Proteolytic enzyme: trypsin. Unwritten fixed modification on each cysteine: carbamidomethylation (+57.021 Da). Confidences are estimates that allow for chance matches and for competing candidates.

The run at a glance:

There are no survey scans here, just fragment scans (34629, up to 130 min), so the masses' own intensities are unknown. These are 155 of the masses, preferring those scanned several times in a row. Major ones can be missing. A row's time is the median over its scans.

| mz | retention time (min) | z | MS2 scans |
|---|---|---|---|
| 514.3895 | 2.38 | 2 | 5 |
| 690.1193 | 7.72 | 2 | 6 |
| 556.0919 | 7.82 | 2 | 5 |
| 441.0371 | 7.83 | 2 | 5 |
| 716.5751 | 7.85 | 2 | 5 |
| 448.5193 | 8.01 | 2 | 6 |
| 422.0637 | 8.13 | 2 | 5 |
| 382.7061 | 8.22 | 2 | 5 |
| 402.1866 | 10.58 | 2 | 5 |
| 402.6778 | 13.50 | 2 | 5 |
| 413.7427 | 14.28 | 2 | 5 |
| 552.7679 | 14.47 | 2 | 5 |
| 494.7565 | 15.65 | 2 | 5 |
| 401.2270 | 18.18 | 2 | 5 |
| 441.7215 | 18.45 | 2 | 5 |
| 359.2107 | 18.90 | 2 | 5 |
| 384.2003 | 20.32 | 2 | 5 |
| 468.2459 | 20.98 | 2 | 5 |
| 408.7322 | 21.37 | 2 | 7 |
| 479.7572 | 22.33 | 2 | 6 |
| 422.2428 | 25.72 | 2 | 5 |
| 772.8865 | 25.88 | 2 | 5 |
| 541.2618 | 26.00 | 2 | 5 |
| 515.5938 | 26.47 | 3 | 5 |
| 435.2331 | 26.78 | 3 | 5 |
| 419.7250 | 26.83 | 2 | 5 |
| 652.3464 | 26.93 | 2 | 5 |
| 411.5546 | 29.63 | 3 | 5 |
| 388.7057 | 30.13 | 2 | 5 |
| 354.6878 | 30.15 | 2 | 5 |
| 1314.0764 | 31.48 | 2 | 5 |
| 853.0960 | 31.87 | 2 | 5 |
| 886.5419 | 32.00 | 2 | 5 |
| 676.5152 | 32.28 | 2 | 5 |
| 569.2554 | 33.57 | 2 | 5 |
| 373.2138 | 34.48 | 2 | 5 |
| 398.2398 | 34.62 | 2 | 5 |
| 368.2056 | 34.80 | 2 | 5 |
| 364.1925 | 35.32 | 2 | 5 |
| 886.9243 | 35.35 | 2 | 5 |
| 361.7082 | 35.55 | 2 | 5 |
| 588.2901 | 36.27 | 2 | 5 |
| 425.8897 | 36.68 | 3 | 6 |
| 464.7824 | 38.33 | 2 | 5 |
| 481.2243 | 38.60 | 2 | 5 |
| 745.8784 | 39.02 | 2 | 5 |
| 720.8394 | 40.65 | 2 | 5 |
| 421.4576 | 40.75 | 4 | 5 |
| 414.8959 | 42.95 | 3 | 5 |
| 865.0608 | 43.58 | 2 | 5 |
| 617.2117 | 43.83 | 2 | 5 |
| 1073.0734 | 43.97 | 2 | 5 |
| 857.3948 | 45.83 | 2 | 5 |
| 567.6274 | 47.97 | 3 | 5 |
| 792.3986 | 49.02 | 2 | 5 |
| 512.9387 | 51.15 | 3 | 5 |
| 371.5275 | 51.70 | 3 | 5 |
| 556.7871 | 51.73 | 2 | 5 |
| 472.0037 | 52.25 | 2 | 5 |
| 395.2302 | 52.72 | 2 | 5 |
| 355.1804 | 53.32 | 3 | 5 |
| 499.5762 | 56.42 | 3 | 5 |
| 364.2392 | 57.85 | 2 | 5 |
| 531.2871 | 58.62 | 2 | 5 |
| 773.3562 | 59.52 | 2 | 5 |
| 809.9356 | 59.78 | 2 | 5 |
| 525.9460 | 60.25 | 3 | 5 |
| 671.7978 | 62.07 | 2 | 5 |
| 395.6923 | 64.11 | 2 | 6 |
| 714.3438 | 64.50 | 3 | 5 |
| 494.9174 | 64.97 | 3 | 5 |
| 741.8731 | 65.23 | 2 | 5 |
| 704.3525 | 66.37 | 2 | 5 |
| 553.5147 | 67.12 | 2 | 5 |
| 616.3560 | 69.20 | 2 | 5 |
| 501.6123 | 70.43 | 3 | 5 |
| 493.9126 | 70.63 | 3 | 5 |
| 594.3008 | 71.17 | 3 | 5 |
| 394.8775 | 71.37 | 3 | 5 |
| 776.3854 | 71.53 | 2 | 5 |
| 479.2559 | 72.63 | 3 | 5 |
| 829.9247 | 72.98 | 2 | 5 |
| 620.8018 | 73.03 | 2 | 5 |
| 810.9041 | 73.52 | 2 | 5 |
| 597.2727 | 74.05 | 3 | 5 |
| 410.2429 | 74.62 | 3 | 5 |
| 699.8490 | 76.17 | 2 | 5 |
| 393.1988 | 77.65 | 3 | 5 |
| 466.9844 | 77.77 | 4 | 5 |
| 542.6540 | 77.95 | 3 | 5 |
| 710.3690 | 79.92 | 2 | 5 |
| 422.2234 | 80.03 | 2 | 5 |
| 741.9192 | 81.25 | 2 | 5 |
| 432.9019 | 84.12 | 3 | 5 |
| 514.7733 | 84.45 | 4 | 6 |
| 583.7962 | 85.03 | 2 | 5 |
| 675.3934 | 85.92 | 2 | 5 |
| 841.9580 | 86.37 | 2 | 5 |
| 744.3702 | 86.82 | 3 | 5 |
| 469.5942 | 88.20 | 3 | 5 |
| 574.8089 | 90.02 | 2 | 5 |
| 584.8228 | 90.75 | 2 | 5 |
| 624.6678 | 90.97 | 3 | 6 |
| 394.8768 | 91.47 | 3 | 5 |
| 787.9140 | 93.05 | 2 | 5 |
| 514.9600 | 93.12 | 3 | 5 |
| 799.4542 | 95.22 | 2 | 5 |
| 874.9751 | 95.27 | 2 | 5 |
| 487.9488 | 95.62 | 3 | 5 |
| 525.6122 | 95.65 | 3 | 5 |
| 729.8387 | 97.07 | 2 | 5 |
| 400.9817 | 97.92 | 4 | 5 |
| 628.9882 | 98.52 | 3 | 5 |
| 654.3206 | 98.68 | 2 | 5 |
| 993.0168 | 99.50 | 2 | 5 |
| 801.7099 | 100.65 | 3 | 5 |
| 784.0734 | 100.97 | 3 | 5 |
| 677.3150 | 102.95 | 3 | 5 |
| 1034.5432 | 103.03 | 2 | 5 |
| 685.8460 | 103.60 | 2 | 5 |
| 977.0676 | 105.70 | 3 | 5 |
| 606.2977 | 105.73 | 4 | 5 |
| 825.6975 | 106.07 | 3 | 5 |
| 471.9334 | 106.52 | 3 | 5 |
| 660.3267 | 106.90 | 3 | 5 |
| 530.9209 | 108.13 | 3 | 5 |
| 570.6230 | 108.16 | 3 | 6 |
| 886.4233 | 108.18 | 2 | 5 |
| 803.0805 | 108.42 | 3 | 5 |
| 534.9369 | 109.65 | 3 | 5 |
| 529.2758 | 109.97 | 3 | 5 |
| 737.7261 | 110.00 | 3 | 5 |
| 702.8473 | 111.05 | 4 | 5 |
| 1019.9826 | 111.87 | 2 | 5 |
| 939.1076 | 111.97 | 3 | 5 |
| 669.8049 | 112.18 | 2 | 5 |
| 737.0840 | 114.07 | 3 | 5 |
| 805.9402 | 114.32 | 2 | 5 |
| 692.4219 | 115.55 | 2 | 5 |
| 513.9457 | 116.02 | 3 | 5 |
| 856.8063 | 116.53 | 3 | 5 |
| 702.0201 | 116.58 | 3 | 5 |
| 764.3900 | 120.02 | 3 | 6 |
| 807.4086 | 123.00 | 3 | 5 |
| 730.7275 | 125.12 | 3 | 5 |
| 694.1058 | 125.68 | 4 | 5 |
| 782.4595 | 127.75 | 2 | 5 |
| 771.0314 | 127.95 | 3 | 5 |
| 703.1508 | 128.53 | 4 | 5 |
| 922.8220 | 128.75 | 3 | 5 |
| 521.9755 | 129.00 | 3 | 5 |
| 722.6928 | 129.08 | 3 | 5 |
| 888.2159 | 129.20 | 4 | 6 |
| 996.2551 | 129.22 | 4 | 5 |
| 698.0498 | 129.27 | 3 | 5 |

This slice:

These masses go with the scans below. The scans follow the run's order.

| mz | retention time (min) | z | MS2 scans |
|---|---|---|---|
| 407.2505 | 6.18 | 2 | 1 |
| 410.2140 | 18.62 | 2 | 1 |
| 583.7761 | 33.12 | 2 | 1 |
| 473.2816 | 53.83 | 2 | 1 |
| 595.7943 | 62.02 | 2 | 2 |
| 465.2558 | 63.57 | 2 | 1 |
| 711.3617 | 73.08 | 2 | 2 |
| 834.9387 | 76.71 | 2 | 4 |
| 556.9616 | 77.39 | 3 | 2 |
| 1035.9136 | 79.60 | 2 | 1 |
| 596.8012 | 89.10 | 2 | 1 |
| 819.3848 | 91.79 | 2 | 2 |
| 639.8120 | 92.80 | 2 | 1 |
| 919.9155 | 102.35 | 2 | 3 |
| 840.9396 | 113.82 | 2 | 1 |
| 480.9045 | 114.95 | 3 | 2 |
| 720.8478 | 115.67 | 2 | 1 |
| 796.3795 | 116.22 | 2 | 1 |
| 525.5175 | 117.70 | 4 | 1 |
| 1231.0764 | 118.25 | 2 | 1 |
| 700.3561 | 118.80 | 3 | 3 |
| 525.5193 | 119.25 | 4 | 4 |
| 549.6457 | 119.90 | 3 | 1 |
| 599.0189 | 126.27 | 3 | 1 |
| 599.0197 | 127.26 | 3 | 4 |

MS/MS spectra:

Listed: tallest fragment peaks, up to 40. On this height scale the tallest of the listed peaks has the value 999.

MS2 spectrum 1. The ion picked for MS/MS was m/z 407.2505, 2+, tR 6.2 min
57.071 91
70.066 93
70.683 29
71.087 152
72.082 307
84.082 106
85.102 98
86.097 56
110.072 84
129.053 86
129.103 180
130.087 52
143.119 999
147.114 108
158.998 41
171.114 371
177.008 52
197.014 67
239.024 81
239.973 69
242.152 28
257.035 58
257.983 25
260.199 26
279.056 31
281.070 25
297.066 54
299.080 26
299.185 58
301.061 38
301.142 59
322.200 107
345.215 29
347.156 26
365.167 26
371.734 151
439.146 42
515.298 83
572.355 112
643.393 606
What each peak is: immonium P at 70.066, immonium V at 72.082, immonium K-NH3 at 84.082, y1-H2O at 129.103, y1-NH3 at 130.087, a2 at 143.119, y1 at 147.114, b2 at 171.114, b3 at 242.152, int. AAR at 299.185, y6++ at 322.200, y3 at 345.215, y7++ at 371.734, y5 at 572.355, y6 at 643.393
Peptide call: AVAARPTK
Match confidence: confident
Next best: none

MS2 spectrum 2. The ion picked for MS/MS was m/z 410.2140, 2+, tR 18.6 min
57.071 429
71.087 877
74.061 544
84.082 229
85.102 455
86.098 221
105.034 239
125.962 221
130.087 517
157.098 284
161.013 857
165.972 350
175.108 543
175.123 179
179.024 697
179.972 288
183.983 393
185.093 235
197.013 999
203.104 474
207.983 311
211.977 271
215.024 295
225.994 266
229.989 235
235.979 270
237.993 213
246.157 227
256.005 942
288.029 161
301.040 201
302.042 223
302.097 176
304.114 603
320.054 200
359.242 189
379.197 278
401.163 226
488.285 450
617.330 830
What each peak is: a1 at 74.061, immonium L/I at 86.098, a2 at 175.108, b2-H2O at 185.093, b2 at 203.104, y2 at 246.157, y3 at 359.242, y4 at 488.285, y5 at 617.330
Peptide call: TTEEIAR
Match confidence: confident
Next best: none

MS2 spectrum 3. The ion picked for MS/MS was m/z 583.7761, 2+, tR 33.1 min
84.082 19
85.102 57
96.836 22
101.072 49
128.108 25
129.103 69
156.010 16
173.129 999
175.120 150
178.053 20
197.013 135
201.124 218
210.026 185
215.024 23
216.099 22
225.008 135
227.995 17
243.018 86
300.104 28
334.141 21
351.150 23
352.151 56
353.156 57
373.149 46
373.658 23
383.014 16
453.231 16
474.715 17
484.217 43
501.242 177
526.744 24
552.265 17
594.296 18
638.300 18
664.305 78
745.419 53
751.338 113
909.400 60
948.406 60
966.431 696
What each peak is: a2 at 173.129, y1 at 175.120, b2 at 201.124, int. GGT at 216.099, int. TSY-H2O at 334.141, int. TSY at 352.151, y9-H2O++ at 474.715, y4-NH3 at 484.217, y4 at 501.242, y5 at 664.305, y6 at 751.338, y8 at 909.400, y9-H2O at 948.406, y9 at 966.431
Peptide call: TVGGTSYPNDR
Match confidence: confident
Next best: none

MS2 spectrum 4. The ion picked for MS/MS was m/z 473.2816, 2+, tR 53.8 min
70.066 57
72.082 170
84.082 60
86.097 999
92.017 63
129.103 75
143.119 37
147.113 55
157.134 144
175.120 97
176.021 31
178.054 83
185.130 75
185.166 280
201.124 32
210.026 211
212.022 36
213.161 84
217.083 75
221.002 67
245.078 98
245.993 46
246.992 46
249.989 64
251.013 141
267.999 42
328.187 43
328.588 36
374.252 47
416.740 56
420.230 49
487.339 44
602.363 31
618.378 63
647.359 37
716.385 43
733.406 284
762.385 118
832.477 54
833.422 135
What each peak is: immonium V at 72.082, immonium K-NH3 at 84.082, immonium L/I at 86.097, y1 at 175.120, a2 at 185.166, b2 at 213.161, b3 at 328.187, y3 at 374.252, y7++ at 416.740, y4 at 487.339, y5 at 618.378, y6-NH3 at 716.385, y6 at 733.406, y7 at 832.477
Peptide call: IVDMIAKR
Match confidence: confident
Next best: none
Likely co-fragmented peptide: IADNICIK/2 at m/z 473.75, with y1 at 147.113, b2 at 185.130, y3 at 420.230, y5 at 647.359, y6 at 762.385, y7 at 833.422

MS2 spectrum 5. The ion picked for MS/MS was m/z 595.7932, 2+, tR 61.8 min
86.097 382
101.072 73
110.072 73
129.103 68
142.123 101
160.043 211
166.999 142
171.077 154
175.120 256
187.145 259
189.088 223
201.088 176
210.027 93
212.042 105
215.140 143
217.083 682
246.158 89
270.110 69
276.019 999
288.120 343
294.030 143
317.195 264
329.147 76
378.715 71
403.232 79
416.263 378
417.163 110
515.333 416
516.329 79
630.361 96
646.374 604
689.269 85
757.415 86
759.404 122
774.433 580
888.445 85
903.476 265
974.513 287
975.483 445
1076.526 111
What each peak is: immonium Q at 101.072, y1 at 175.120, a2 at 189.088, int. AE at 201.088, b2 at 217.083, y2 at 246.158, b3-H2O at 270.110, b3 at 288.120, y3 at 317.195, int. AEQ at 329.147, y4 at 416.263, b4 at 417.163, y5 at 515.333, y6 at 646.374, y7 at 774.433, y8 at 903.476, y9 at 974.513
Peptide call: TDAEQMVVAAR
Match confidence: confident
Next best: none
Likely co-fragmented peptide: LTSEENLIDR/2 at m/z 595.31, with b2 at 215.140, y3 at 403.232, y5 at 630.361, y6 at 759.404, y7 at 888.445, y8 at 975.483, y9 at 1076.526

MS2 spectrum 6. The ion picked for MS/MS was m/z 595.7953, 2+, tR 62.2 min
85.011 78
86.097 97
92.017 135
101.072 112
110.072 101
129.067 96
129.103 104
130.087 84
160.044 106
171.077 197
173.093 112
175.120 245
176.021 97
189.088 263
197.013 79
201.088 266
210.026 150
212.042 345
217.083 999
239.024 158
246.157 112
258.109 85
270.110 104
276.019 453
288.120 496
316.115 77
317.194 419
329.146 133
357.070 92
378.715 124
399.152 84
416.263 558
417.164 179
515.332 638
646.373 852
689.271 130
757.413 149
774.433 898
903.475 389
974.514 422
The same precursor as scan 5 and at about the same time. Recurring here: scan 5's y2, y3, y4, y5, y6, y7, y8 and y9.
What each peak is: immonium Q at 101.072, int. AE-CO at 173.093, y1 at 175.120, a2 at 189.088, int. AE at 201.088, b2 at 217.083, y2 at 246.157, int. EQ at 258.109, b3-H2O at 270.110, b3 at 288.120, int. DAE at 316.115, y3 at 317.194, int. AEQ at 329.146, b4-H2O at 399.152, y4 at 416.263, b4 at 417.164, y5 at 515.332, y6 at 646.373, y7 at 774.433, y8 at 903.475, y9 at 974.514
Peptide call: TDAEQMVVAAR
Match confidence: confident
Next best: none

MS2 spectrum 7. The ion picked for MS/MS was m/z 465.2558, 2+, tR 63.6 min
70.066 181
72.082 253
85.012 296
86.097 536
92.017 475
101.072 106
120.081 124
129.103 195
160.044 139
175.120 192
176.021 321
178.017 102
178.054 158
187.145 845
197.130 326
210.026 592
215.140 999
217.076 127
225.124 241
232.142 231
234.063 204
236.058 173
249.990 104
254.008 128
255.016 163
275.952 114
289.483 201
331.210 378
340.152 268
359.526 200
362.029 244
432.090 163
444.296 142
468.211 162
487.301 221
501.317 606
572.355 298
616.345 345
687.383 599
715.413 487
What each peak is: immonium V at 72.082, immonium L/I at 86.097, y1 at 175.120, a2 at 215.140, b2-H2O at 225.124, y2 at 232.142, y3 at 331.210, b3-H2O at 340.152, y4 at 444.296, b5-H2O at 468.211, y5 at 501.317, y6 at 572.355, y7 at 687.383
Peptide call: ELDAGIVGR
Match confidence: confident
Next best: none

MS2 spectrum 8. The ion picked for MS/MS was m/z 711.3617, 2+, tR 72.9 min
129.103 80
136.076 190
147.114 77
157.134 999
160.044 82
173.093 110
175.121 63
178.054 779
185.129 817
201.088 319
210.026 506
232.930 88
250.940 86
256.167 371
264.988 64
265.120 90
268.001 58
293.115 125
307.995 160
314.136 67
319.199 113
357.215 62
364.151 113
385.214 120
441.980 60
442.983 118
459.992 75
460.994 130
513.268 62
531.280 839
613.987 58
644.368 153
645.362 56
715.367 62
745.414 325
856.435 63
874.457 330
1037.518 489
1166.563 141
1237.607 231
What each peak is: y1-H2O at 129.103, immonium Y at 136.076, y1 at 147.114, a2 at 157.134, int. TA at 173.093, b2 at 185.129, int. AE at 201.088, b3 at 256.167, int. EY-CO at 265.120, int. EY at 293.115, int. PDT at 314.136, y3 at 319.199, a4 at 357.215, int. AEY at 364.151, b4 at 385.214, y5-H2O at 513.268, y5 at 531.280, y6 at 644.368, y7 at 745.414, y8 at 874.457, y9 at 1037.518, y10 at 1166.563, y11 at 1237.607
Peptide call: AIAEYETLPDTAK
Match confidence: confident
Next best: none

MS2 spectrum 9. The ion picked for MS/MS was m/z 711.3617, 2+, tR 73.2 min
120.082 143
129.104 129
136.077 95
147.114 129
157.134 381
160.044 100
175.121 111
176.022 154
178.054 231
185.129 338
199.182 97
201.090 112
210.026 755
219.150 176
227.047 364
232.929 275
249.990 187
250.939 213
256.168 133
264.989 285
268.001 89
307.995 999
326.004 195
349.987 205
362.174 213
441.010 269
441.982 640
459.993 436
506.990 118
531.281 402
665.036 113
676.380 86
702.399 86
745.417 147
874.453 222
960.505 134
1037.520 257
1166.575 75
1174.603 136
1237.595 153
Same precursor as scan 8 and at about the same time. Recurring here: scan 8's b3, y1, y5, y7, y8, y9, y10 and y11.
What each peak is: y1-H2O at 129.104, immonium Y at 136.077, y1 at 147.114, a2 at 157.134, b2 at 185.129, b3 at 256.168, y5 at 531.281, y7 at 745.417, y8 at 874.453, y9 at 1037.520, y10 at 1166.575, y11 at 1237.595
Peptide call: AIAEYETLPDTAK
Match confidence: confident
Next best: none

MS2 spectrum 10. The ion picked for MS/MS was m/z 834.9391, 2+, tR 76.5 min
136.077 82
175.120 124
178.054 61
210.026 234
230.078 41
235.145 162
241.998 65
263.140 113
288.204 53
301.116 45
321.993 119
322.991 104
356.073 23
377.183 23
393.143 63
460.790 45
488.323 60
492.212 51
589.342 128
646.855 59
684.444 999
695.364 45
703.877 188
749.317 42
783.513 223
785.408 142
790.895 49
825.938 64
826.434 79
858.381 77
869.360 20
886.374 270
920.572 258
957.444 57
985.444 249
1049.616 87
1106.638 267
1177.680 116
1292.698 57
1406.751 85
What each peak is: immonium Y at 136.077, y1 at 175.120, int. ND at 230.078, a2 at 235.145, b2 at 263.140, y2 at 288.204, int. NDA at 301.116, b3 at 377.183, int. YND at 393.143, y8++ at 460.790, y4 at 488.323, b4 at 492.212, y11++ at 589.342, y12++ at 646.855, y6 at 684.444, y13-NH3++ at 695.364, y13++ at 703.877, b7 at 749.317, y7 at 783.513, y14++ at 785.408, p-H2O++ at 825.938, p-NH3++ at 826.434, a8 at 858.381, b8 at 886.374, y8 at 920.572, a9 at 957.444, b9 at 985.444, y9 at 1049.616, y10 at 1106.638, y11 at 1177.680, y12 at 1292.698, y13 at 1406.751
Peptide call: VYNDAGEHVPVTVLR
Match confidence: confident
Next best: none

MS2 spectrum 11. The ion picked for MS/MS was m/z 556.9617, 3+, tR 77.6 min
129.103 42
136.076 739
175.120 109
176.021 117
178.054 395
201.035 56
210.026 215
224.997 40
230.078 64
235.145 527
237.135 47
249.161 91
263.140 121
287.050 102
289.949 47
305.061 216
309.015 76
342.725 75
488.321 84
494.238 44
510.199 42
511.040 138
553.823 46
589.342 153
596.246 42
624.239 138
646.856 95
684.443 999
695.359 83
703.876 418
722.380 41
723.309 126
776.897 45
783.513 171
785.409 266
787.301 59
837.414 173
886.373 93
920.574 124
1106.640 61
The same neutral mass as scan 10, in a different charge state. Recurring here: scan 10's y6, y7, y8, y10, y11++, y12++, y13++ and y14++.
What each peak is: immonium Y at 136.076, y1 at 175.120, int. ND at 230.078, a2 at 235.145, int. HV at 237.135, b2 at 263.140, y6++ at 342.725, y4 at 488.321, y10++ at 553.823, y11++ at 589.342, y12++ at 646.856, y6 at 684.443, y13-NH3++ at 695.359, y13++ at 703.876, y14-NH3++ at 776.897, y7 at 783.513, y14++ at 785.409, b8 at 886.373, y8 at 920.574, y10 at 1106.640
Peptide call: VYNDAGEHVPVTVLR
Match confidence: confident
Next best: none

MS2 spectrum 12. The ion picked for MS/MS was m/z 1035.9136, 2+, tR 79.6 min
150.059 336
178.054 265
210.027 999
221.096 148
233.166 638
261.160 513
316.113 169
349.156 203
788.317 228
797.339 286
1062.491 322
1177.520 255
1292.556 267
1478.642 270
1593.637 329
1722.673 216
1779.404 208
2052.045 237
What each peak is: y1 at 150.059, y2 at 221.096, a2 at 233.166, b2 at 261.160, int. DEA at 316.113, y4 at 349.156, b14-H2O++ at 788.317, b9 at 1062.491, b10 at 1177.520, b11 at 1292.556, b14 at 1593.637, b15 at 1722.673
Peptide call: FLENGSREEDDGEDEAGAM
Match confidence: fairly confident
Next best: none

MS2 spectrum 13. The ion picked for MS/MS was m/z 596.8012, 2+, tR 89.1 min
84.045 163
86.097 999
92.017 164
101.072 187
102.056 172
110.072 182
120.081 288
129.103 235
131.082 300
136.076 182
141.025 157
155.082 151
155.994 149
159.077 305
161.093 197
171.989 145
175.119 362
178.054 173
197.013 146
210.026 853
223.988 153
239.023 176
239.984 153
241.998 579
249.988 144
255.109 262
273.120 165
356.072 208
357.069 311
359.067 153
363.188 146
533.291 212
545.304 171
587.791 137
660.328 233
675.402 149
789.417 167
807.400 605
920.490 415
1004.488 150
What each peak is: immonium E-H2O at 84.045, immonium L/I at 86.097, immonium Q at 101.072, immonium E at 102.056, immonium F at 120.081, y1 at 175.119, b3-H2O at 255.109, b3 at 273.120, y4 at 545.304, p-H2O++ at 587.791, y5 at 660.328, y6 at 807.400, y7 at 920.490
Peptide call: NGTIFDQIER
Match confidence: fairly confident
Next best: none

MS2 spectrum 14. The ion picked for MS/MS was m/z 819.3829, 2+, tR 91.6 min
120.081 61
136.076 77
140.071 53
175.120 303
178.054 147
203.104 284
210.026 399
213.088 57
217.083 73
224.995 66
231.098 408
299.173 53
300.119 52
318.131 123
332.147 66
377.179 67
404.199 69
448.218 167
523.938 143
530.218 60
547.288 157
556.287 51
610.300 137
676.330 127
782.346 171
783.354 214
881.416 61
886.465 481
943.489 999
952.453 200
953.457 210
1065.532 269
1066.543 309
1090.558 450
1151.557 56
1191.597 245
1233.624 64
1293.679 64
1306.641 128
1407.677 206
What each peak is: immonium F at 120.081, y1 at 175.120, a2 at 203.104, b2-H2O at 213.088, int. TD at 217.083, b2 at 231.098, int. TDT-H2O at 300.119, int. TDT at 318.131, b3 at 332.147, y3 at 377.179, y4 at 448.218, y5 at 547.288, y6 at 676.330, y8 at 886.465, y9 at 943.489, y10 at 1090.558, y11 at 1191.597, y12 at 1306.641, y13 at 1407.677
Peptide call: TETDTFGPIEVASDR
Match confidence: confident
Next best: none

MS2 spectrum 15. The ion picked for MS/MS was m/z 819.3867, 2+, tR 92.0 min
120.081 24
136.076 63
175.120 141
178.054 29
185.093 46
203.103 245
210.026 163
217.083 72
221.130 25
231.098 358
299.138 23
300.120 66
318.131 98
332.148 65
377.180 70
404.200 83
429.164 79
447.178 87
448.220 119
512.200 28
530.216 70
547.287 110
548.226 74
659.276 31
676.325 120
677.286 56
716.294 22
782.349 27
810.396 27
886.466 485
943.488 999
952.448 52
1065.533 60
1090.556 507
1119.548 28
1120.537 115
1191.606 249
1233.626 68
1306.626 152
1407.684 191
The same precursor as scan 14 and at about the same time. Recurring here: that scan's y5, y6, y8, y9, y10, y11, y12 and y13.
What each peak is: immonium F at 120.081, y1 at 175.120, a2 at 203.103, int. TD at 217.083, b2 at 231.098, int. TDT-H2O at 300.120, int. TDT at 318.131, b3 at 332.148, y3 at 377.180, b4-H2O at 429.164, b4 at 447.178, y4 at 448.220, b5-H2O at 530.216, y5 at 547.287, b5 at 548.226, y6 at 676.325, b6-H2O at 677.286, p-H2O++ at 810.396, y8 at 886.466, y9 at 943.488, y10 at 1090.556, y11 at 1191.606, y12 at 1306.626, y13 at 1407.684
Peptide call: TETDTFGPIEVASDR
Match confidence: confident
Next best: none

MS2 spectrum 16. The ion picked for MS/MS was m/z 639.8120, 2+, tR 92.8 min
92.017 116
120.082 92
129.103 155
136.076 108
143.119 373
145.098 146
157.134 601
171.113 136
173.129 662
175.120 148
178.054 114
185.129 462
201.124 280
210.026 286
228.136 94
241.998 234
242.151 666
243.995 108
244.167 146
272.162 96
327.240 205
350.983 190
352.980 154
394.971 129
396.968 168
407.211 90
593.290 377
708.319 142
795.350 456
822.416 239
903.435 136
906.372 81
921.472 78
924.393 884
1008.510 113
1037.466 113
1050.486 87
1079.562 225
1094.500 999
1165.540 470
What each peak is: int. GI-CO at 143.119, a2 at 157.134, int. GI at 171.113, y1 at 175.120, b2 at 185.129, b3 at 242.151, y3 at 407.211, y4 at 593.290, y5 at 708.319, y6 at 795.350, y7 at 924.393, y9 at 1094.500, y10 at 1165.540
Peptide call: IAGIESDWTMR
Match confidence: confident
Next best: none

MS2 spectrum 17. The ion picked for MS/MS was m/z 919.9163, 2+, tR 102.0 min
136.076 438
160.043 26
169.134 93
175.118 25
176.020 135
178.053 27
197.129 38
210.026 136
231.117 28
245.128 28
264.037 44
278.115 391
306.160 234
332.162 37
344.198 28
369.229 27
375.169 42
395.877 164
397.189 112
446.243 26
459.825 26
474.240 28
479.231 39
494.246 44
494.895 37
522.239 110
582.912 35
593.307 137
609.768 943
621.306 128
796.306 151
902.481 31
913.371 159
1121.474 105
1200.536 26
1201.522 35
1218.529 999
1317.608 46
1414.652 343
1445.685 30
What each peak is: immonium Y at 136.076, int. PV-CO at 169.134, y1 at 175.118, int. PV at 197.129, int. FP at 245.128, b3 at 278.115, y2 at 306.160, int. FPV at 344.198, b5 at 522.239, a6 at 593.307, y10++ at 609.768, b6 at 621.306, y6 at 796.306, y9 at 1121.474, y10 at 1218.529, y11 at 1317.608, y12 at 1414.652
Peptide call: GGYFPVPPIDSCQDMR
Match confidence: confident
Next best: none

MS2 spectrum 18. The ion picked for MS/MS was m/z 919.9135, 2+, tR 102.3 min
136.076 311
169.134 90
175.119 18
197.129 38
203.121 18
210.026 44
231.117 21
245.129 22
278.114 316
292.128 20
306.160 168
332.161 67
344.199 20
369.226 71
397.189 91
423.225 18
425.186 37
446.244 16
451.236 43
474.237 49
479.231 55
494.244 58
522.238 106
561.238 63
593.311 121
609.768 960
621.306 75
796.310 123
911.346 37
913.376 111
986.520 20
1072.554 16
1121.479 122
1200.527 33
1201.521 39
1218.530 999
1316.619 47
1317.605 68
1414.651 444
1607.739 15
The same precursor as scan 17 and at about the same time. The peaks in common include scan 17's y1, y2, y6, y9, y10, y10++, y11 and y12.
What each peak is: immonium Y at 136.076, int. PV-CO at 169.134, y1 at 175.119, int. PV at 197.129, int. FP at 245.129, b3 at 278.114, y2 at 306.160, int. FPV at 344.199, a4 at 397.189, int. PPID at 423.225, b4 at 425.186, a5 at 494.244, b5 at 522.238, y9++ at 561.238, a6 at 593.311, y10++ at 609.768, b6 at 621.306, y6 at 796.310, y7 at 911.346, y9 at 1121.479, y10-H2O at 1200.527, y10-H2O isotope at 1201.521, y10 at 1218.530, y11 at 1317.605, y12 at 1414.651
Peptide call: GGYFPVPPIDSCQDMR
Match confidence: confident
Next best: none

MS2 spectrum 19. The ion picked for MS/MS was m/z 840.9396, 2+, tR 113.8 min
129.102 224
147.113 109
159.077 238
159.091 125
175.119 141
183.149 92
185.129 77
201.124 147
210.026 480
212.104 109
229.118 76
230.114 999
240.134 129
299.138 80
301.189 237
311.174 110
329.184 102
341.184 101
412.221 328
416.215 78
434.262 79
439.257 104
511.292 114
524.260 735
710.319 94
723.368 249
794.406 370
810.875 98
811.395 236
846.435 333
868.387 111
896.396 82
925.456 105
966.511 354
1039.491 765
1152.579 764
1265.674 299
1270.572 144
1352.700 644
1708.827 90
What each peak is: y1-H2O at 129.102, y1 at 147.113, b2 at 159.077, int. SI at 201.124, b3-H2O at 212.104, b3 at 230.114, a4 at 301.189, b4-H2O at 311.174, b4 at 329.184, b5 at 416.215, y4 at 434.262, b6-H2O at 511.292, y7 at 723.368, y8 at 794.406, y9 at 925.456, y10 at 1039.491, y11 at 1152.579, y12 at 1265.674, y13 at 1352.700
Peptide call: TGAVSILNMASMASSIK
Match confidence: confident
Next best: none

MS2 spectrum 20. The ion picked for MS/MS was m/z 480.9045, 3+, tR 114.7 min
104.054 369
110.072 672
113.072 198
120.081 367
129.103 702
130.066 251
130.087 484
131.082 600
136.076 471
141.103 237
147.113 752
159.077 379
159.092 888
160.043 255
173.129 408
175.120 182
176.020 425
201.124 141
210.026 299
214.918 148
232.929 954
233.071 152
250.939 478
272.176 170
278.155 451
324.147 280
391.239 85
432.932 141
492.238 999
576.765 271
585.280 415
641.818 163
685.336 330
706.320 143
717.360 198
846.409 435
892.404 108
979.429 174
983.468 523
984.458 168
What each peak is: immonium M at 104.054, immonium H at 110.072, y1-H2O at 129.103, y1-NH3 at 130.087, a2 at 131.082, immonium Y at 136.076, y1 at 147.113, b2 at 159.077, immonium W at 159.092, int. SL-CO at 173.129, int. SL at 201.124, y2 at 278.155, int. WH at 324.147, y3 at 391.239, y7++ at 492.238, y8-NH3++ at 576.765, y8++ at 585.280, y9++ at 641.818, y10++ at 685.336, y5 at 717.360, y6 at 846.409, y7 at 983.468
Peptide call: ASLWHEYYLMK
Match confidence: confident
Next best: none

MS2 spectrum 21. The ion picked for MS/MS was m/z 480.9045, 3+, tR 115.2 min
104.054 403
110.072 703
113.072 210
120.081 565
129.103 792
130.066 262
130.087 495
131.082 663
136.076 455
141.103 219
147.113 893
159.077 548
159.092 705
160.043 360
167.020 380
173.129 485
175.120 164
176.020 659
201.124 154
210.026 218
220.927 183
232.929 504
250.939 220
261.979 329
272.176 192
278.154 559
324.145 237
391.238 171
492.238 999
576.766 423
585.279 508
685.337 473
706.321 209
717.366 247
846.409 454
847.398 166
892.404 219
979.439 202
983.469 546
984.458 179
Same precursor as scan 20. Shared peaks include that scan's y2, y3, y5, y6, y7, y7++, y8++ and y10++.
What each peak is: immonium M at 104.054, immonium H at 110.072, y1-H2O at 129.103, y1-NH3 at 130.087, a2 at 131.082, immonium Y at 136.076, y1 at 147.113, b2 at 159.077, immonium W at 159.092, int. SL-CO at 173.129, int. SL at 201.124, y2 at 278.154, int. WH at 324.145, y3 at 391.238, y7++ at 492.238, y8-NH3++ at 576.766, y8++ at 585.279, y10++ at 685.337, y5 at 717.366, y6 at 846.409, y7 at 983.469
Peptide call: ASLWHEYYLMK
Match confidence: confident
Next best: none

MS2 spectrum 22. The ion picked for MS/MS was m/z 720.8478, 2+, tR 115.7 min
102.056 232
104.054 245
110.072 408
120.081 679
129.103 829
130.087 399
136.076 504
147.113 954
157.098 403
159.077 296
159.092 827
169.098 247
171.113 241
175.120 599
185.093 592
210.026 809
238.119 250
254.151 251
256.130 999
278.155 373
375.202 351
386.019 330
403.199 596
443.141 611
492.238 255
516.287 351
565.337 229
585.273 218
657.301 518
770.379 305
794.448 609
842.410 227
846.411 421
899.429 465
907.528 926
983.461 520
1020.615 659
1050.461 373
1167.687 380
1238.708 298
The same neutral mass as scan 20, at another charge. Recurring here: that scan's b2, y1, y2, y6, y7, y7++ and y8++.
What each peak is: immonium E at 102.056, immonium M at 104.054, immonium H at 110.072, y1-H2O at 129.103, y1-NH3 at 130.087, immonium Y at 136.076, y1 at 147.113, b2 at 159.077, immonium W at 159.092, b3-H2O at 254.151, y2 at 278.155, y7++ at 492.238, y8++ at 585.273, y6 at 846.411, y7 at 983.461
Peptide call: ASLWHEYYLMK
Match confidence: fairly confident
Next best: none

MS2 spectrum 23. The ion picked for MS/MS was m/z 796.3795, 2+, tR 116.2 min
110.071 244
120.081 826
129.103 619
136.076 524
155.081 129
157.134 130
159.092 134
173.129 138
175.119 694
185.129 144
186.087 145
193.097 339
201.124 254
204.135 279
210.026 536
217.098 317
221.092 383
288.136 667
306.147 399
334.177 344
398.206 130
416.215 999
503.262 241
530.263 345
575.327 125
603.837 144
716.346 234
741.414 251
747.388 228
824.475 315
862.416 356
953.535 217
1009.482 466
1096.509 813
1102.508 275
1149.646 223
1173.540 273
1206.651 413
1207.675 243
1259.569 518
What each peak is: immonium F at 120.081, y1-H2O at 129.103, immonium W at 159.092, y2 at 204.135, b2-H2O at 217.098, b3-H2O at 288.136, b3 at 306.147, y4-H2O at 398.206, y4 at 416.215, y5 at 530.263, y6 at 716.346, y9 at 1102.508, y10 at 1173.540
Peptide call: FSALAAEWWNPN(+0.98)GK
Match confidence: fairly confident
Next best: none

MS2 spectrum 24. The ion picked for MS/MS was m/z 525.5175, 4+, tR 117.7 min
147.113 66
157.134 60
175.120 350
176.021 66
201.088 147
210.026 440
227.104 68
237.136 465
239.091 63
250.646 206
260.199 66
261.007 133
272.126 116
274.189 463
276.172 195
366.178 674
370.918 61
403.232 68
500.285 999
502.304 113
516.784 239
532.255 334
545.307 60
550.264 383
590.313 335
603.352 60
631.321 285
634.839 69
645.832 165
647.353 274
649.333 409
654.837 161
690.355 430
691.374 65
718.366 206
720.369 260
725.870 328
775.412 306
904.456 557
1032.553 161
What each peak is: y1 at 175.120, int. AE at 201.088, int. EP at 227.104, b2 at 237.136, y4++ at 250.646, int. AAE at 272.126, y2 at 274.189, int. FK at 276.172, b3 at 366.178, y3 at 403.232, y4 at 500.285, y8++ at 516.784, b5-H2O at 532.255, b5 at 550.264, y9++ at 590.313, b6-H2O at 631.321, y10-H2O++ at 645.832, y5 at 647.353, b6 at 649.333, y10++ at 654.837, y11++ at 690.355, b7 at 720.369, y12++ at 725.870, y6 at 775.412, y7 at 904.456, y8 at 1032.553
Peptide call: VHEPSVAAEFKEQFPEVR
Match confidence: confident
Next best: none

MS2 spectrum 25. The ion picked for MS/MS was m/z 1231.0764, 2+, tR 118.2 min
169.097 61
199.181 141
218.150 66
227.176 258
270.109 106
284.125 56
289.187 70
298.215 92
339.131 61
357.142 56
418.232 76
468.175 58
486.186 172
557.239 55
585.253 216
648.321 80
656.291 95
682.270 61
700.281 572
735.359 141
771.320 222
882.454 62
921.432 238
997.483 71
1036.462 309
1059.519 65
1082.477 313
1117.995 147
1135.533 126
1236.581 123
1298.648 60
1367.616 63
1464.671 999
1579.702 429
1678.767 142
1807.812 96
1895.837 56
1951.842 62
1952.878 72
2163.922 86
What each peak is: int. AP at 169.097, a2 at 199.181, y2 at 218.150, b2 at 227.176, int. PDG at 270.109, int. APD at 284.125, y3 at 289.187, b3 at 298.215, int. PDGS at 357.142, y4 at 418.232, int. PDGSE at 486.186, int. PDGSEV at 585.253, y6 at 648.321, y7 at 735.359, b9 at 882.454, y8 at 921.432, b10 at 997.483, y9 at 1036.462, y20++ at 1082.477, y21++ at 1117.995, y10 at 1135.533, y11 at 1236.581, y12 at 1367.616, y13 at 1464.671, y14 at 1579.702, y15 at 1678.767, y16 at 1807.812, y18 at 1951.842, y20 at 2163.922
Peptide call: LIAPDGSEVDPMTVDWSTEEAAK
Match confidence: confident
Next best: none

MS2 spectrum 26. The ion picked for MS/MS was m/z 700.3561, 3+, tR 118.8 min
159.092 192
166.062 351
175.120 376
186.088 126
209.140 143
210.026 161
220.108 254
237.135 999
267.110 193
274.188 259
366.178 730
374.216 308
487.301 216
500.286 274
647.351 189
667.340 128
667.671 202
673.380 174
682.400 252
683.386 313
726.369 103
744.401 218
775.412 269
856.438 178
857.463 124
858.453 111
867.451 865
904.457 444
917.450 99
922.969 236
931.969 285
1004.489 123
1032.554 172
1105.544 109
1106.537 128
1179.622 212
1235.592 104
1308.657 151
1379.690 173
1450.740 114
Same neutral mass as scan 24, at another charge. Recurring here: scan 24's b3, y1, y2, y4, y5, y6, y7 and y8.
What each peak is: y1 at 175.120, a2 at 209.140, b2 at 237.135, int. HE at 267.110, y2 at 274.188, b3 at 366.178, y4 at 500.286, y5 at 647.351, y17+++ at 667.340, y17+++ isotope at 667.671, y6 at 775.412, y15-H2O++ at 858.453, y15++ at 867.451, y7 at 904.457, y16-H2O++ at 922.969, y16++ at 931.969, y8 at 1032.554, y9 at 1179.622, y10 at 1308.657, y11 at 1379.690, y12 at 1450.740
Peptide call: VHEPSVAAEFKEQFPEVR
Match confidence: confident
Next best: none
Likely co-fragmented peptide: NADFEGMVETSDEWIAQR/3 at m/z 699.98, with b2 at 186.088, y3 at 374.216, y4 at 487.301, y5 at 673.380, y7 at 917.450, y8 at 1004.489

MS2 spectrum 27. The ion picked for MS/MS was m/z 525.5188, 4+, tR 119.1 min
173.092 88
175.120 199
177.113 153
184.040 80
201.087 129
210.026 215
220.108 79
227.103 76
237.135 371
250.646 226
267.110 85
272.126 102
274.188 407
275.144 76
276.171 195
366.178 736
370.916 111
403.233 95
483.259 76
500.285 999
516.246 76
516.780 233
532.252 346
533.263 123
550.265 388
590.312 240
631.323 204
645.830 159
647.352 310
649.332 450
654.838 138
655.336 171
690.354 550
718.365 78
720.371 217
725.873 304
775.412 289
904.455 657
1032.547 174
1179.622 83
Same neutral mass as scan 26, at another charge and at about the same time. The peaks in common include that scan's y1, y2, y4, y5, y6, y7, y8 and y9.
What each peak is: int. AE-CO at 173.092, y1 at 175.120, int. AE at 201.087, int. EP at 227.103, b2 at 237.135, y4++ at 250.646, int. HE at 267.110, int. AAE at 272.126, y2 at 274.188, int. FK at 276.171, b3 at 366.178, y3 at 403.233, y4-NH3 at 483.259, y4 at 500.285, y8++ at 516.780, b5-H2O at 532.252, b5 at 550.265, y9++ at 590.312, b6-H2O at 631.323, y10-H2O++ at 645.830, y5 at 647.352, b6 at 649.332, y10++ at 654.838, y10++ isotope at 655.336, y11++ at 690.354, b7 at 720.371, y12++ at 725.873, y6 at 775.412, y7 at 904.455, y8 at 1032.547, y9 at 1179.622
Peptide call: VHEPSVAAEFKEQFPEVR
Match confidence: confident
Next best: none

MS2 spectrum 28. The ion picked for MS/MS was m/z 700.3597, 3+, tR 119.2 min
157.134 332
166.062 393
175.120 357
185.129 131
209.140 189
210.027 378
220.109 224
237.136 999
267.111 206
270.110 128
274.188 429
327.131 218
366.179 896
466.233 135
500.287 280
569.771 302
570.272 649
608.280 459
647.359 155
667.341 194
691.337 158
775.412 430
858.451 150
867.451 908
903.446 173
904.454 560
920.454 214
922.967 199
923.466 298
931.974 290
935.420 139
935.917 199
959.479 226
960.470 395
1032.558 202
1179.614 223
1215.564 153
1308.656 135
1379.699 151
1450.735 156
Same precursor as scan 26 and at about the same time. The peaks in common include scan 26's y8, y9, y10, y11, y12, y15++, y16++ and y17+++.
What each peak is: y1 at 175.120, a2 at 209.140, b2 at 237.136, int. HE at 267.111, y2 at 274.188, b3 at 366.179, y4 at 500.287, y5 at 647.359, y17+++ at 667.341, y6 at 775.412, y15-H2O++ at 858.451, y15++ at 867.451, y7 at 904.454, b9 at 920.454, y16-H2O++ at 922.967, y16-NH3++ at 923.466, y16++ at 931.974, y8 at 1032.558, y9 at 1179.614, y10 at 1308.656, y11 at 1379.699, y12 at 1450.735
Peptide call: VHEPSVAAEFKEQFPEVR
Match confidence: confident
Next best: none

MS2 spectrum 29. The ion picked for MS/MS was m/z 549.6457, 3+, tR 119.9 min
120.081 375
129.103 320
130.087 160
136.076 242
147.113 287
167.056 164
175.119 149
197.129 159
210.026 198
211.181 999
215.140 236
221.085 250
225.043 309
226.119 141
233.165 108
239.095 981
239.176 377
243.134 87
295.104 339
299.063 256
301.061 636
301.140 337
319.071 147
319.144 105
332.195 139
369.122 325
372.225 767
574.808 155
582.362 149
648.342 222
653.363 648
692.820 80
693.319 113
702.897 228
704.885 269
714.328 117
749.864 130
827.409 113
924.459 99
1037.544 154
What each peak is: immonium F at 120.081, y1-H2O at 129.103, y1-NH3 at 130.087, y1 at 147.113, a2 at 215.140, b2 at 243.134, y3 at 332.195, y11++ at 653.363, y12++ at 702.897
Peptide call: EIVSELDRFIIGQK
Match confidence: fairly confident
Next best: none

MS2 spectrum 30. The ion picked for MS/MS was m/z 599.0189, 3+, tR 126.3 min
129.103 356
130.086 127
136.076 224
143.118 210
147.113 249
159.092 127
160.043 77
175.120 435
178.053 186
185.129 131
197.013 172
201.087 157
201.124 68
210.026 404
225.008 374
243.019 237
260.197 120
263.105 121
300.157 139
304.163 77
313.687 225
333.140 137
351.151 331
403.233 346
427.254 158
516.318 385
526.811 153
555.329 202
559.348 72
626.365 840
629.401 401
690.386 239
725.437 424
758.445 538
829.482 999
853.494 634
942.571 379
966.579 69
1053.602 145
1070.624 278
What each peak is: y1 at 175.120, int. AL at 185.129, int. AE at 201.087, y2 at 304.163, b7++ at 313.687, y3 at 403.233, b9++ at 427.254, y4 at 516.318, y9-H2O++ at 526.811, b6 at 555.329, b7 at 626.365, y5 at 629.401, b8 at 725.437, y6 at 758.445, y7 at 829.482, b9 at 853.494, y8 at 942.571, b10 at 966.579, y9-NH3 at 1053.602, y9 at 1070.624
Peptide call: KGAALNAVQIAELLVER
Match confidence: confident
Next best: none

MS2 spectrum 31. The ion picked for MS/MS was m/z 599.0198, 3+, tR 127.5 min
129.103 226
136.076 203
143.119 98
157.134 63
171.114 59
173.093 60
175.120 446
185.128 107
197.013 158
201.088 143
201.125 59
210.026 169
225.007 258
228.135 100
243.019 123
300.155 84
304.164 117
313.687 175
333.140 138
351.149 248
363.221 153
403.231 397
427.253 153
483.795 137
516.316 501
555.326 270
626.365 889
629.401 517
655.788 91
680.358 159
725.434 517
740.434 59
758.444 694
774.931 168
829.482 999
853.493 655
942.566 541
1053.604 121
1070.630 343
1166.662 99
The same precursor as scan 30. The peaks in common include that scan's y2, y3, y4, y5, y6, y7, y8 and y9.
What each peak is: int. AV-CO at 143.119, int. AL-CO at 157.134, int. AV at 171.114, int. AE-CO at 173.093, y1 at 175.120, int. AL at 185.128, int. AE at 201.088, int. LN at 228.135, y2 at 304.164, b7++ at 313.687, b8++ at 363.221, y3 at 403.231, b9++ at 427.253, b10++ at 483.795, y4 at 516.316, b6 at 555.326, b7 at 626.365, y5 at 629.401, b8 at 725.434, y6-H2O at 740.434, y6 at 758.444, y7 at 829.482, b9 at 853.493, y8 at 942.566, y9-NH3 at 1053.604, y9 at 1070.630, b12 at 1166.662
Peptide call: KGAALNAVQIAELLVER
Match confidence: confident
Next best: none

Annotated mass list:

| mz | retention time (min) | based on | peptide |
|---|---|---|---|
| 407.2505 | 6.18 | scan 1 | AVAARPTK |
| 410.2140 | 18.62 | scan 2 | TTEEIAR |
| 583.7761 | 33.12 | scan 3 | TVGGTSYPNDR |
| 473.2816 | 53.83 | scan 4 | IVDMIAKR |
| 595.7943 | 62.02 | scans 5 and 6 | TDAEQMVVAAR |
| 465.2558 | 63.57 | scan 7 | ELDAGIVGR |
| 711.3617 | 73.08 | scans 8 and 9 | AIAEYETLPDTAK |
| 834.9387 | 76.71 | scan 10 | VYNDAGEHVPVTVLR |
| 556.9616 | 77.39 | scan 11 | VYNDAGEHVPVTVLR |
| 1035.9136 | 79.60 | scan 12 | FLENGSREEDDGEDEAGAM |
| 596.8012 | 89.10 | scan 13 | NGTIFDQIER |
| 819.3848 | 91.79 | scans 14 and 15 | TETDTFGPIEVASDR |
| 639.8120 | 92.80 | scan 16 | IAGIESDWTMR |
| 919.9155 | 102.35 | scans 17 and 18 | GGYFPVPPIDSCQDMR |
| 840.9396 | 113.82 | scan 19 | TGAVSILNMASMASSIK |
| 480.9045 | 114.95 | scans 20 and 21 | ASLWHEYYLMK |
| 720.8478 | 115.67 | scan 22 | ASLWHEYYLMK |
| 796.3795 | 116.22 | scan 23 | FSALAAEWWNPN(+0.98)GK |
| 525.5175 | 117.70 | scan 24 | VHEPSVAAEFKEQFPEVR |
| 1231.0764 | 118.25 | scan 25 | LIAPDGSEVDPMTVDWSTEEAAK |
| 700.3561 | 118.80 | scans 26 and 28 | VHEPSVAAEFKEQFPEVR |
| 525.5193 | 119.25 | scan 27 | VHEPSVAAEFKEQFPEVR |
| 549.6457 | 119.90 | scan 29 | EIVSELDRFIIGQK |
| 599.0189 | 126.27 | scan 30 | KGAALNAVQIAELLVER |
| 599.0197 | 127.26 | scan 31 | KGAALNAVQIAELLVER |